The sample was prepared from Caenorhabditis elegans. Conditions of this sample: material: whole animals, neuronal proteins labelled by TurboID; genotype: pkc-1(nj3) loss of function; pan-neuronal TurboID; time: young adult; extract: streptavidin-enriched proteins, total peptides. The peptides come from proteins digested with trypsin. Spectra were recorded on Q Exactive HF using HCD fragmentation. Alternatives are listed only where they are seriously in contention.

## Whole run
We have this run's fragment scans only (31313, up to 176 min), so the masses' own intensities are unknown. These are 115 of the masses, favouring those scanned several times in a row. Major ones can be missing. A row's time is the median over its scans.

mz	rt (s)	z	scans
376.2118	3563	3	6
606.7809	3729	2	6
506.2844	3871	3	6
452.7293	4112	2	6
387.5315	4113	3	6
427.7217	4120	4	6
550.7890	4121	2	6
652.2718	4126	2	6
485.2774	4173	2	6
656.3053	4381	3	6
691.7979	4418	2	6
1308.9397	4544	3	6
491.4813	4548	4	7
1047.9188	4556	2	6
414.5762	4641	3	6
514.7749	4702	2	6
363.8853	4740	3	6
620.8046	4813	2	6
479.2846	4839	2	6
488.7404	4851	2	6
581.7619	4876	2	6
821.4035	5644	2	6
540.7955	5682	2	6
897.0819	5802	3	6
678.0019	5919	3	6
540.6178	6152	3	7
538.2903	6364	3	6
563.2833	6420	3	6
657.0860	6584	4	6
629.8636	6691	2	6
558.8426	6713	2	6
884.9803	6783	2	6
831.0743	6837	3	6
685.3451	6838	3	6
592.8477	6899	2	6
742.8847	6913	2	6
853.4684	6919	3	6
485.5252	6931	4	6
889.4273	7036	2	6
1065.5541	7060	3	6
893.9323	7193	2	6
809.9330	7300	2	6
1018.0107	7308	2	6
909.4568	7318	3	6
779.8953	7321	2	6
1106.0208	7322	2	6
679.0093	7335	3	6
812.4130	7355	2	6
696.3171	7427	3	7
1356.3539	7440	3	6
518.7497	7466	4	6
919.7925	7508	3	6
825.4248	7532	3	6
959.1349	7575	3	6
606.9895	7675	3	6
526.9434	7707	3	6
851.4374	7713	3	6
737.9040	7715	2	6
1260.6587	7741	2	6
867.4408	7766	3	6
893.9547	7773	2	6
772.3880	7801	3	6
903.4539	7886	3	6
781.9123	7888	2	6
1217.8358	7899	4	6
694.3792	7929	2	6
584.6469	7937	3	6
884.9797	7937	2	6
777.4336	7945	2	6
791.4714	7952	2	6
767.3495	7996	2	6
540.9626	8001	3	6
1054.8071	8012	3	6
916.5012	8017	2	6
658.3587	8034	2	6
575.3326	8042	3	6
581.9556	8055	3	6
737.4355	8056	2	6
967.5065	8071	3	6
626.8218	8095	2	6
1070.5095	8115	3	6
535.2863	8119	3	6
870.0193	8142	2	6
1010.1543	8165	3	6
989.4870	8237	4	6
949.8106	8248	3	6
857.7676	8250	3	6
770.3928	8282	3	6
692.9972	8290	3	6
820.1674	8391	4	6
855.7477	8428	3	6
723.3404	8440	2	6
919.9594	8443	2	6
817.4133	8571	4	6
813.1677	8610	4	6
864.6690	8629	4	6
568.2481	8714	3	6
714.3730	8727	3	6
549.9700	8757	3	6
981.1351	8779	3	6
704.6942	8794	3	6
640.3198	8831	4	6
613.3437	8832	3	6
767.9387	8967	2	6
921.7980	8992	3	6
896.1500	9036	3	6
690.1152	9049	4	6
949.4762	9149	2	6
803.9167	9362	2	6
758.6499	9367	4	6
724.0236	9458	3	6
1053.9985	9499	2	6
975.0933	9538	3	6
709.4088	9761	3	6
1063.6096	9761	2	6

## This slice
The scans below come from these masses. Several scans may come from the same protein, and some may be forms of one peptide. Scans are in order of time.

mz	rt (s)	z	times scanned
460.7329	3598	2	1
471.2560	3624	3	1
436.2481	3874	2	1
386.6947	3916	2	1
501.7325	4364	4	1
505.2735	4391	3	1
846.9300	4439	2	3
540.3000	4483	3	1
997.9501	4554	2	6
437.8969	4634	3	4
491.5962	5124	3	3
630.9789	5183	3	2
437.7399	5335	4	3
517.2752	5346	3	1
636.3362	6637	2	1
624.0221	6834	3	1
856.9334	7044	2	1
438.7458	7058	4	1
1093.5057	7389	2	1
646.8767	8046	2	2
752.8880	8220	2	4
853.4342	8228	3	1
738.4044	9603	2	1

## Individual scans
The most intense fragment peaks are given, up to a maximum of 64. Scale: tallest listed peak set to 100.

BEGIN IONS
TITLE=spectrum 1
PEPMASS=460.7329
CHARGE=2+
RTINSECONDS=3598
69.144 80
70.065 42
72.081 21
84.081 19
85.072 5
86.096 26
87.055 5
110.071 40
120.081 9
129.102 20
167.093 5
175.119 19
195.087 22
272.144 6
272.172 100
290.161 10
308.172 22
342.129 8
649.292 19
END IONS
Best hit: HGLPEDPR, 0.98
From: Lethal giant larvae homologue 2 domain-containing protein (tom-1, A0A0K3ATN9)
Fragment assignments:
y2+ 272.17
P immonium 70.07
H immonium 110.07
L/I immonium 86.10
b3+ 308.17
b2+ 195.09
y1+ 175.12
b6+ 649.29
b3-H2O+ 290.16
PED internal 342.13
a2+ 167.09

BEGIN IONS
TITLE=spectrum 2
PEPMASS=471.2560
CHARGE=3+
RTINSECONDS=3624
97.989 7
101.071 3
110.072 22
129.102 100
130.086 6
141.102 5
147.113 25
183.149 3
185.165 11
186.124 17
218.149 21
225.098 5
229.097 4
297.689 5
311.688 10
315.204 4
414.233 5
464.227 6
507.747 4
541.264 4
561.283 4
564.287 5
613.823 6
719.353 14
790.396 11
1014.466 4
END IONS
Best hit: GKVISHASADDIAK, 0.99
From: SCP2 domain-containing protein (dhs-28, Q21481)
Fragment assignments:
y1-H2O+ 129.10
y1+ 147.11
H immonium 110.07
y2+ 218.15
b2+ 186.12
y7+ 719.35
y8+ 790.40
b6++ 311.69
y12++ 613.82
y9++ 464.23
y1-NH3+ 130.09
SH internal 225.10
y11++ 564.29
y10++ 507.75
b11++ 541.26
y5+ 561.28
y10+ 1014.47

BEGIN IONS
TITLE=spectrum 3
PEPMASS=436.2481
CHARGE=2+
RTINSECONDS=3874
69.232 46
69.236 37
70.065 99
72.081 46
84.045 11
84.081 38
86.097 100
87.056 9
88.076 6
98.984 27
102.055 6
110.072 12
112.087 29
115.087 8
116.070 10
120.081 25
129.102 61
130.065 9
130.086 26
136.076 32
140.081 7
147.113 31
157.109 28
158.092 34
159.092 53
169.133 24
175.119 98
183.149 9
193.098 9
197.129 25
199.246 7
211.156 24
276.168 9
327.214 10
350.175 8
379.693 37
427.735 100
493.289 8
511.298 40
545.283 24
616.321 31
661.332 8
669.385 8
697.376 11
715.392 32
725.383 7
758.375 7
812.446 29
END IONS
Best hit: RVAPSWR, 0.98
From: 60S ribosomal protein L32 (rpl-32, Q22716)
Fragment assignments:
p-NH3++ 427.74
P immonium 70.07
y1+ 175.12
W immonium 159.09
V immonium 72.08
b5+ 511.30
y1-NH3+ 158.09
y6+ 715.39
y5+ 616.32
R-NH3 immonium 112.09
y1-H2O+ 157.11
y4+ 545.28
b6+ 697.38
b3+ 327.21
a6+ 669.39
b5-H2O+ 493.29

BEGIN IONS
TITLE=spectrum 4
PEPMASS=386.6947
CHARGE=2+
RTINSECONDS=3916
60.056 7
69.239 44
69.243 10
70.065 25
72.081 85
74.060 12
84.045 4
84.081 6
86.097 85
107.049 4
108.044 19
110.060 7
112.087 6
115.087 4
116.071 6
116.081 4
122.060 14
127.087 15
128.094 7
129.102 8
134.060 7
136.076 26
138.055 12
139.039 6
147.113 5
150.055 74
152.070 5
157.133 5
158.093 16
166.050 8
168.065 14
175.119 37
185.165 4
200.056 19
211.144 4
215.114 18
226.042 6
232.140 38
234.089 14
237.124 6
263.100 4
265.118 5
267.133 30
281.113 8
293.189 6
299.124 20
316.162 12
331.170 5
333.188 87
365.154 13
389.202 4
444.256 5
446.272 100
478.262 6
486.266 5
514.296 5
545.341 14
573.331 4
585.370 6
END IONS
Best hit: no confident match

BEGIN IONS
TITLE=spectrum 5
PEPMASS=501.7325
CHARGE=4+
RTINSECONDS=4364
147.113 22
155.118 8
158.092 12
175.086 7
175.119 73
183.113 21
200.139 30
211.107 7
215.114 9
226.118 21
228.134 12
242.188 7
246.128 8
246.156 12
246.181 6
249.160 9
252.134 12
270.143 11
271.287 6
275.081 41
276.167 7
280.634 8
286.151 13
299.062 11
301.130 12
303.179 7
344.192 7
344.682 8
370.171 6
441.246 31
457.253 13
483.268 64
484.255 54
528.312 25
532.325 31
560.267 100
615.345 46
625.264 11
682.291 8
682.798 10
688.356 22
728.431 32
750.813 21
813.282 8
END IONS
Best hit: INIYHDC[+57.0215]DDGIKPC[+57.0215]QR, 0.85; or LNIYHDC[+57.0215]DDGLKPC[+57.0215]QR, 0.05
These differ only by I and L, which have the same mass.
From: Transthyretin-like family protein (ttr-8, Q95Y93)
Fragment assignments under the best match:
y4+ 560.27
y1+ 175.12
a2+ 200.14
y5+ 688.36
y12++ 750.81
y2-NH3+ 286.15
y1-NH3+ 158.09
b2+ 228.13
y11++ 13C 682.80
y5++ 344.68
y11++ 682.29
y4++ 280.63
y2+ 303.18
b2-NH3+ 211.11
b6-NH3++ 370.17

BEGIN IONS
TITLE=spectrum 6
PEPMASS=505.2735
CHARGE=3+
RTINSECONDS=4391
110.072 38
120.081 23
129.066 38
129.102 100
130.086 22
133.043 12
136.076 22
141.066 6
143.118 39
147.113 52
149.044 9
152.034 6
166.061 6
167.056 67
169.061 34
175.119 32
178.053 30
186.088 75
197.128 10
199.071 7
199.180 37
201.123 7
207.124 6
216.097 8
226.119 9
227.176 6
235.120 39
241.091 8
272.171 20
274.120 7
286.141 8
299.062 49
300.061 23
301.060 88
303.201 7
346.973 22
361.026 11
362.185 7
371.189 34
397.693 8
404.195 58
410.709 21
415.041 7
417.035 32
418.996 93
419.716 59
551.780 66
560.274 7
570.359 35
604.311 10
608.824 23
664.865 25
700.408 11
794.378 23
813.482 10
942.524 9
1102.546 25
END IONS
Best hit: GQLIC[+57.0215]EDKPAVGVK, 0.99
From: Transthyretin-like family protein (ttr-8, Q95Y93)
Fragment assignments:
y1-H2O+ 129.10
b2+ 186.09
y10++ 551.78
y1+ 147.11
y6+ 570.36
b2-NH3+ 169.06
y10+ 1102.55
y12++ 664.87
y1-NH3+ 130.09
C(cam) immonium 133.04
y8+ 813.48
y9+ 942.52
y3+ 303.20

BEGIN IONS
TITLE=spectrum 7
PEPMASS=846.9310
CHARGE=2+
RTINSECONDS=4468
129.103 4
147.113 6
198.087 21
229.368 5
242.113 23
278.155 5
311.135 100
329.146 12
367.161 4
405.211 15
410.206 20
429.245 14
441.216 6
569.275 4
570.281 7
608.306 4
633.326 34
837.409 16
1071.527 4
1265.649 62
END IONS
Best hit: [+42.0106]-AQSVPPGDIQTQPNAK, 0.90
From: Major sperm protein 10/36/56/76 (msp-10, P05634)
Fragment assignments:
b3-H2O+ 311.14
y12+ 1265.65
y12++ 633.33
b2+ 242.11
b4-H2O+ 410.21
y4+ 429.25
b3+ 329.15
y1+ 147.11
y1-H2O+ 129.10
PPGDIQ internal 608.31
PPGD internal 367.16

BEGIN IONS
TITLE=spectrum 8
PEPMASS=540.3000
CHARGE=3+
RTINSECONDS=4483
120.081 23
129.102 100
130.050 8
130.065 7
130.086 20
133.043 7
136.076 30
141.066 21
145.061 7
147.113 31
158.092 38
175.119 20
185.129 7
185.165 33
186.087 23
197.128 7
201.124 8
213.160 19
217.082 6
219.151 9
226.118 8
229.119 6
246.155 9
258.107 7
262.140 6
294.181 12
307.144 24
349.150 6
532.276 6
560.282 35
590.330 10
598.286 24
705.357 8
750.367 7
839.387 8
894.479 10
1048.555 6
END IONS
Best hit: KLDLTTNKDVALC[+57.0215]K, 0.90
From: Coatomer subunit alpha (copa-1, Q9N4H7)
Fragment assignments:
y1-H2O+ 129.10
y1+ 147.11
y2+ 307.14
y1-NH3+ 130.09
y5+ 590.33
y6+ 705.36
C(cam) immonium 133.04
y9+ 1048.56

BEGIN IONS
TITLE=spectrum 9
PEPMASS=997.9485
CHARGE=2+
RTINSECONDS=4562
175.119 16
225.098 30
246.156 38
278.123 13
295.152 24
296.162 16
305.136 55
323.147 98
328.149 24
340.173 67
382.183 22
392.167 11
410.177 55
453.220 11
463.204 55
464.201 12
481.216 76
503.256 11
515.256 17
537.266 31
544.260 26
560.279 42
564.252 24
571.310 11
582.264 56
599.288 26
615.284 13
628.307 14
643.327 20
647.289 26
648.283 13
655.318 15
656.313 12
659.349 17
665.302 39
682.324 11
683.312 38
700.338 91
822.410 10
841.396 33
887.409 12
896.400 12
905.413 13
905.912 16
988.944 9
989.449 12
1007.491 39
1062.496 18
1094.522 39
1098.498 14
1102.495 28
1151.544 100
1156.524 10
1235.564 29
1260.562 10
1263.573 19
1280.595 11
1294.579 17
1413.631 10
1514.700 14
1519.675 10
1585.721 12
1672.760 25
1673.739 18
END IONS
Best hit: no reliable match

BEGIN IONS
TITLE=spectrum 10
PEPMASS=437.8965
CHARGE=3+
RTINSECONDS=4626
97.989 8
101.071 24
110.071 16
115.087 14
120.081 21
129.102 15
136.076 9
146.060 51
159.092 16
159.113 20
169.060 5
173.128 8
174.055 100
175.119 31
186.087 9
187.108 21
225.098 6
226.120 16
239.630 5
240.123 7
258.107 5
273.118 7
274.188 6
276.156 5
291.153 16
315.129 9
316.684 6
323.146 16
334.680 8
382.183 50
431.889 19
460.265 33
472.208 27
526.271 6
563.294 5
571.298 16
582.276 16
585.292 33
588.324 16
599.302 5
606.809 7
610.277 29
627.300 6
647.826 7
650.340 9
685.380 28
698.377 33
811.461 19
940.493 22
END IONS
Best hit: VSGQELLIHC[+57.0215]R, 0.90
From: Heat shock protein Hsp-12.2 (hsp-12.2, P34328)
Fragment assignments:
y5+ 698.38
y4+ 585.29
y1+ 175.12
y3+ 472.21
Q immonium 101.07
y7+ 940.49
b2+ 187.11
a2+ 159.11
y6+ 811.46
H immonium 110.07
b3-H2O+ 226.12
GQE internal 315.13
SGQ internal 273.12
y10++ 606.81
y8-NH3++ 526.27
y9++ 563.29
Likely co-fragmented peptide: QNRPMPQWVR/3 at m/z 437.90, with y2+ 274.19, y3+ 460.27, y4+ 588.32, b5+ 627.30, y5+ 685.38

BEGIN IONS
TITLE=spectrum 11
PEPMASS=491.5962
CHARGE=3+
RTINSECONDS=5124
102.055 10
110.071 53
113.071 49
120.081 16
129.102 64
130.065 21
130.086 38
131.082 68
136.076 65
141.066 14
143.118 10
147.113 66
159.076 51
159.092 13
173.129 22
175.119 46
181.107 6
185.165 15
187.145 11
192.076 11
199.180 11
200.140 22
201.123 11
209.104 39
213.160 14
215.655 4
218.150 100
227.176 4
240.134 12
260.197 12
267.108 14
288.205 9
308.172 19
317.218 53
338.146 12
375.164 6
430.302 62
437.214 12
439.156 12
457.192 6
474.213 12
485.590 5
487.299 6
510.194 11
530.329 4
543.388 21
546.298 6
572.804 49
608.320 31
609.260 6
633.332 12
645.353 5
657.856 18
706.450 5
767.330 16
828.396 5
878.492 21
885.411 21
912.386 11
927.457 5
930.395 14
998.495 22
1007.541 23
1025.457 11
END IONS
Best hit: GTVAHEGDYLLVAK, 0.99
From: Glyceraldehyde-3-phosphate dehydrogenase 2 (gpd-2, P17329) (or a close relative)
Fragment assignments:
y2+ 218.15
a2+ 131.08
y1+ 147.11
Y immonium 136.08
y1-H2O+ 129.10
y4+ 430.30
y3+ 317.22
H immonium 110.07
b2+ 159.08
y10++ 572.80
AH internal 209.10
y1-NH3+ 130.09
y11++ 608.32
y9+ 1007.54
y2-H2O+ 200.14
y5+ 543.39
y8+ 878.49
VAH internal 308.17
y12++ 657.86
b8+ 767.33
LV-CO internal 185.17
HE internal 267.11
LV internal 213.16
b9+ 930.40
b2-H2O+ 141.07
VAHE internal 437.21
HEGD internal 439.16
b3-H2O+ 240.13
AHE internal 338.15
y2-NH3+ 201.12
LL-CO internal 199.18
b9-H2O+ 912.39
E immonium 102.06
AH-CO internal 181.11
b8-H2O++ 375.16
y6+ 706.45
p-H2O+++ 485.59
y4++ 215.66
LL internal 227.18

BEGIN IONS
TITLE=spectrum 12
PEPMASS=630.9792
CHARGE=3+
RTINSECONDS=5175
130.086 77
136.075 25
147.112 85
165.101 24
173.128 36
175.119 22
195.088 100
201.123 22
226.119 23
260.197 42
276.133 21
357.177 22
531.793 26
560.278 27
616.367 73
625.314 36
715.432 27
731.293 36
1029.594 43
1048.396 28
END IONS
Best hit: HGTSSSSSMADKVVQEIK, 0.90
From: SCP2 domain-containing protein (dhs-28, Q21481)
Fragment assignments:
b2+ 195.09
y1+ 147.11
y1-NH3+ 130.09
y5+ 616.37
y9+ 1029.59
y2+ 260.20
b8+ 731.29
b11+ 1048.40
y6+ 715.43
VQE internal 357.18

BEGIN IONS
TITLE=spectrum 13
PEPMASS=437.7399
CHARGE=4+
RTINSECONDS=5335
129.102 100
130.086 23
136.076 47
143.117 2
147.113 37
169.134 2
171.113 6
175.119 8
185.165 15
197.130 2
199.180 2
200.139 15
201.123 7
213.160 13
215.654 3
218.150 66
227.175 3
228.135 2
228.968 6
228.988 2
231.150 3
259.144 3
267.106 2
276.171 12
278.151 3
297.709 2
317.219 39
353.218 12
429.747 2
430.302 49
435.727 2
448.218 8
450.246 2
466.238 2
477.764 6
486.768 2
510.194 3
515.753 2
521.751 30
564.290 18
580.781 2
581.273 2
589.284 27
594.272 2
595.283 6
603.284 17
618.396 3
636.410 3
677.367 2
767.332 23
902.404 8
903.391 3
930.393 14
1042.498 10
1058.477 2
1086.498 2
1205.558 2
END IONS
Relative to scan 11, the neutral mass is about 275.16 Da heavier. The peaks in common include scan 11's y1+, y2+, y3+, y4+ and y4++. Shifted by that mass: that scan's b8+ to 1042.50 (b10+ here), b9+ to 1205.56 (b11+ here).
Best hit: FKGTVAHEGDYLLVAK, 0.99
From: Glyceraldehyde-3-phosphate dehydrogenase 2 (gpd-2, P17329) (or a close relative)
Fragment assignments:
y1-H2O+ 129.10
y2+ 218.15
y4+ 430.30
Y immonium 136.08
y3+ 317.22
y1+ 147.11
b10++ 521.75
y1-NH3+ 130.09
y10-NH3++ 564.29
b11++ 603.28
y2-H2O+ 200.14
LV-CO internal 185.17
LV internal 213.16
b2+ 276.17
b10+ 1042.50
y2-NH3+ 201.12
VA internal 171.11
y4++ 215.65
LL internal 227.18
b2-NH3+ 259.14
b11-H2O++ 594.27
b11+ 1205.56
LL-CO internal 199.18
VA-CO internal 143.12
b8++ 435.73
HE internal 267.11

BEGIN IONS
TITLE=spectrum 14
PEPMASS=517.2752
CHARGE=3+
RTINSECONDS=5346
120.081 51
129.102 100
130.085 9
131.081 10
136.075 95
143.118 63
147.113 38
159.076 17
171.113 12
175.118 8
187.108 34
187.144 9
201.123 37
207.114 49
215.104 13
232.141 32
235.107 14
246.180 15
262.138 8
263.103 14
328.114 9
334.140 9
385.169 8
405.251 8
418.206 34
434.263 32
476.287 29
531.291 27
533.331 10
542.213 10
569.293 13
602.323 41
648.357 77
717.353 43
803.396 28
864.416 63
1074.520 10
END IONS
Best hit: AYKLPDDVDVSTVK, 0.99
From: Heat shock protein Hsp-12.2 (hsp-12.2, P34328)
Fragment assignments:
y1-H2O+ 129.10
Y immonium 136.08
y6+ 648.36
a2+ 207.11
y1+ 147.11
y4+ 434.26
b4+ 476.29
b7+ 803.40
y2+ 246.18
b2+ 235.11
y10+ 1074.52
y5+ 533.33
PDDVD internal 542.21
y1-NH3+ 130.09
PDD internal 328.11
YKL internal 405.25
Likely co-fragmented peptide: AVFDAIADGR/2 at m/z 517.77, with b2+ 171.11, y1+ 175.12, y2+ 232.14, y4+ 418.21, y5+ 531.29, y6+ 602.32, y7+ 717.35, y8+ 864.42

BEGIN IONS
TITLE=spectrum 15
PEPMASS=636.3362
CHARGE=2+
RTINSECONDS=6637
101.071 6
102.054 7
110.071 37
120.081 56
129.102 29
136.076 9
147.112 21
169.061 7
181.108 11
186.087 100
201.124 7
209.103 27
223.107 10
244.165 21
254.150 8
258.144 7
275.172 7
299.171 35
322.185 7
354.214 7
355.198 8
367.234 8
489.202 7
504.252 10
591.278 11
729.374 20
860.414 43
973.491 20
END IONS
Best hit: ANLLMDLEQPK, 0.99
From: N-alpha-acetyltransferase 16, NatA auxiliary subunit (hpo-29, Q8WTL6)
Fragment assignments:
b2+ 186.09
y7+ 860.41
b3+ 299.17
y1-H2O+ 129.10
y2+ 244.17
y1+ 147.11
y8+ 973.49
y6+ 729.37
y3-NH3+ 355.20
b2-NH3+ 169.06
MDLE internal 489.20
E immonium 102.05
y3-H2O+ 354.21
Q immonium 101.07

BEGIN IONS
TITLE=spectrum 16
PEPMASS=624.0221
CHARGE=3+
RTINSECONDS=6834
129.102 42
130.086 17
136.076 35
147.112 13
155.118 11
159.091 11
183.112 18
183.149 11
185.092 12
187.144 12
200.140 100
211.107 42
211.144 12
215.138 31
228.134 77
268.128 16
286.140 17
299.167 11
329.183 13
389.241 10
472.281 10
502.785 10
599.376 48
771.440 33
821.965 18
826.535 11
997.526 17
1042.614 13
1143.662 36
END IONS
Best hit: NLTPSTLTSEVKPLLEK, 0.99
From: Probable serine/threonine-protein phosphatase PP2A regulatory subunit (paa-1, Q09543)
Fragment assignments:
a2+ 200.14
b2+ 228.13
y5+ 599.38
y1-H2O+ 129.10
b2-NH3+ 211.11
y10+ 1143.66
y14++ 771.44
LT internal 215.14
y15++ 821.97
y1-NH3+ 130.09
TPS internal 286.14
TPS-H2O internal 268.13
y9+ 1042.61
y1+ 147.11
b3+ 329.18
PL internal 211.14
LT-CO internal 187.14
PS internal 185.09
y7+ 826.54
PL-CO internal 183.15
y3+ 389.24

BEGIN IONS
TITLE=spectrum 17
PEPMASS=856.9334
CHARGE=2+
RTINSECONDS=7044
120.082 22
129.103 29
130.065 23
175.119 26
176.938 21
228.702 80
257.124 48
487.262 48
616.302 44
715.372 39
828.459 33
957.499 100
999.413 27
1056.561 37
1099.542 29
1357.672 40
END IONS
Best hit: AANVDWVEIVEPQSR, 0.99
From: WW domain-containing protein (CELE_Y92H12BM.1, G4SNJ8)
Fragment assignments:
y8+ 957.50
y4+ 487.26
b3+ 257.12
y5+ 616.30
y11+ 1357.67
y6+ 715.37
y9+ 1056.56
y7+ 828.46
y1+ 175.12

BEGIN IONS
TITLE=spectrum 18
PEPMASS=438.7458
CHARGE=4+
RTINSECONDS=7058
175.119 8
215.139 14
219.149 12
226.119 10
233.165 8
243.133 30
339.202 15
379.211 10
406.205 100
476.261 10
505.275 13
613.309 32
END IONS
Best hit: LEFLPHHFLLVGSSR, 0.90
From: WD repeat-containing protein 46 (wdr-46, Q19873)
Fragment assignments:
y4+ 406.21
b2+ 243.13
a2+ 215.14
y5+ 505.28
y1+ 175.12

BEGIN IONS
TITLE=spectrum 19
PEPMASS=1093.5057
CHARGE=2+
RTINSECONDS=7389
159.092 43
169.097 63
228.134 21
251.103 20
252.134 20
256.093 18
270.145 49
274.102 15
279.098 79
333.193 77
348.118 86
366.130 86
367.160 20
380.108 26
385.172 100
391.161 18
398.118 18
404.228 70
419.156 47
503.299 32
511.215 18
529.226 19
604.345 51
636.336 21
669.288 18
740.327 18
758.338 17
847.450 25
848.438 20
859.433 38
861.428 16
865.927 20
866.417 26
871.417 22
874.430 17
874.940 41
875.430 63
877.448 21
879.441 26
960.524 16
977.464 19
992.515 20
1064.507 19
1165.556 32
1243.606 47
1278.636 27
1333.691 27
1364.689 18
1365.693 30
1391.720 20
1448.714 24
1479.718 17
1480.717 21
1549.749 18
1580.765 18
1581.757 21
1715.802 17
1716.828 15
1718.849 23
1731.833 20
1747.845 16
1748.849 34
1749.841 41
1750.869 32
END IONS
Best hit: none found

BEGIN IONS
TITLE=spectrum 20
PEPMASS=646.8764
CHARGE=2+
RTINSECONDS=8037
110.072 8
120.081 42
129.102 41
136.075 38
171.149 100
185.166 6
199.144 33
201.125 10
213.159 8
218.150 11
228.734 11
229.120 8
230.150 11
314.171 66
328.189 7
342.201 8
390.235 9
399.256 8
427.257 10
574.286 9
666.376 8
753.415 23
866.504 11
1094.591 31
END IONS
Best hit: VVDLISYIATKA, 0.99
From: Glyceraldehyde-3-phosphate dehydrogenase 2 (gpd-2, P17329) (or a close relative)
Fragment assignments:
a2+ 171.15
b3+ 314.17
Y immonium 136.08
b2+ 199.14
y7+ 753.42
TK internal 230.15
y2+ 218.15
y8+ 866.50
y2-NH3+ 201.13
b4+ 427.26
y4+ 390.24
DLI internal 342.20
DL internal 229.12
y6+ 666.38
VDL internal 328.19

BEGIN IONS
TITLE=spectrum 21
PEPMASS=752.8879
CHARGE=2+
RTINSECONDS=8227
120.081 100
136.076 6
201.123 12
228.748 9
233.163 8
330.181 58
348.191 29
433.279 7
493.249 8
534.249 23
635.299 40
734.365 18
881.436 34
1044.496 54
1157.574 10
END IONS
Best hit: LSFLYFVTGNTDK, 0.99
From: Coatomer subunit alpha (copa-1, Q9N4H7)
Fragment assignments:
F immonium 120.08
b3-H2O+ 330.18
y9+ 1044.50
y6+ 635.30
y8+ 881.44
b3+ 348.19
y5+ 534.25
y7+ 734.37
b2+ 201.12
y10+ 1157.57
Y immonium 136.08

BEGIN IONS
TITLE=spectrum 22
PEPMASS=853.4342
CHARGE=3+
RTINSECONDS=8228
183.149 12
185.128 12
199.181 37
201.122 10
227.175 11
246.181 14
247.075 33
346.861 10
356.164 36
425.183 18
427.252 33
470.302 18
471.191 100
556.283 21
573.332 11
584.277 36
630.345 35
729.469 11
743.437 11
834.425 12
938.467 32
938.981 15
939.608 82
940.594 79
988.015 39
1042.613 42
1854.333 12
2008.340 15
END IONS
Best hit: [-17.0265]-QLMDIVTASSNNMQPEKLDTLVK, 0.90
From: Eukaryotic translation initiation factor 3 subunit F (eif-3.F, Q18967)
Fragment assignments:
b4+ 471.19
y9+ 1042.61
y18++ 988.02
b5+ 584.28
b3+ 356.16
y17++ 938.47
a5+ 556.28
y2+ 246.18

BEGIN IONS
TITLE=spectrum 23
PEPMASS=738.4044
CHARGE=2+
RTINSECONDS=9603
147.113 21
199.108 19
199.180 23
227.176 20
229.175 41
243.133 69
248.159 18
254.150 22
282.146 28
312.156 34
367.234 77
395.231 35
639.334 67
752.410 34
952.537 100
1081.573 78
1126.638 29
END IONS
Best hit: [-17.0265]-QAVIESLITEYVK, 0.99
From: N-alpha-acetyltransferase 16, NatA auxiliary subunit (hpo-29, Q8WTL6)
Fragment assignments:
y8+ 952.54
y9+ 1081.57
a4+ 367.23
IE internal 243.13
y5+ 639.33
b4+ 395.23
y6+ 752.41
b3+ 282.15
LI-CO internal 199.18
a3+ 254.15
y1+ 147.11
LI internal 227.18

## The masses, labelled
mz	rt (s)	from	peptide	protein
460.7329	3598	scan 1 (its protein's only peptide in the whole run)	HGLPEDPR	tom-1 (rests on one peptide)
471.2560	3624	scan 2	GKVISHASADDIAK	dhs-28
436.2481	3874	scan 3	RVAPSWR	rpl-32
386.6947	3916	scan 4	unknown	-
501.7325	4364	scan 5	INIYHDC[+57.0215]DDGIKPC[+57.0215]QR	ttr-8
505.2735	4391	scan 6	GQLIC[+57.0215]EDKPAVGVK	ttr-8
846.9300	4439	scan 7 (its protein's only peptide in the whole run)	[+42.0106]-AQSVPPGDIQTQPNAK	msp-10 (rests on one peptide)
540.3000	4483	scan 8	KLDLTTNKDVALC[+57.0215]K	copa-1
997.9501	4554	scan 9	unknown	-
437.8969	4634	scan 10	VSGQELLIHC[+57.0215]R	hsp-12.2
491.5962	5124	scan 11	GTVAHEGDYLLVAK	gpd-2 (or a close relative)
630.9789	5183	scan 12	HGTSSSSSMADKVVQEIK	dhs-28
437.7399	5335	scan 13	FKGTVAHEGDYLLVAK	gpd-2 (or a close relative)
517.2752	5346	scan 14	AYKLPDDVDVSTVK	hsp-12.2
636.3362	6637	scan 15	ANLLMDLEQPK	hpo-29
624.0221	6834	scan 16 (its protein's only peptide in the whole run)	NLTPSTLTSEVKPLLEK	paa-1 (rests on one peptide)
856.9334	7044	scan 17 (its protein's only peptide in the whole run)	AANVDWVEIVEPQSR	WW domain-containing protein (G4SNJ8) (rests on one peptide)
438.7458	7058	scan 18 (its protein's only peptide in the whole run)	LEFLPHHFLLVGSSR	wdr-46 (rests on one peptide)
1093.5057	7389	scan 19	unknown	-
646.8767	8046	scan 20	VVDLISYIATKA	gpd-2 (or a close relative)
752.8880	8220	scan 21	LSFLYFVTGNTDK	copa-1
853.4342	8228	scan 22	[-17.0265]-QLMDIVTASSNNMQPEKLDTLVK	eif-3.F
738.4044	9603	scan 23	[-17.0265]-QAVIESLITEYVK	hpo-29

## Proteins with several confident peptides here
- Scans 2 and 12: 2 peptides of SCP2 domain-containing protein (dhs-28, Q21481). These scans cover residues 44-61 and 252-265 of its 436 residues.
- Scans 5 and 6: 2 peptides of Transthyretin-like family protein (ttr-8, Q95Y93). These scans cover residues 27-40 and 82-97 of its 138 residues.
- Scans 8 and 21: 2 peptides of Coatomer subunit alpha (copa-1, Q9N4H7). These scans cover residues 345-358 and 707-719 of its 1232 residues.
- Scans 10 and 14: 2 peptides of Heat shock protein Hsp-12.2 (hsp-12.2, P34328). These scans cover residues 52-62 and 80-93 of its 110 residues.
- Scans 11, 13 and 20: 3 peptides of Glyceraldehyde-3-phosphate dehydrogenase 2 (gpd-2, P17329). These scans cover residues 56-71 and 330-341 of its 341 residues. Each could also come from a close relative.
- Scans 15 and 23: 2 peptides of N-alpha-acetyltransferase 16, NatA auxiliary subunit (hpo-29, Q8WTL6). These scans cover residues 236-246 and 345-357 of its 852 residues.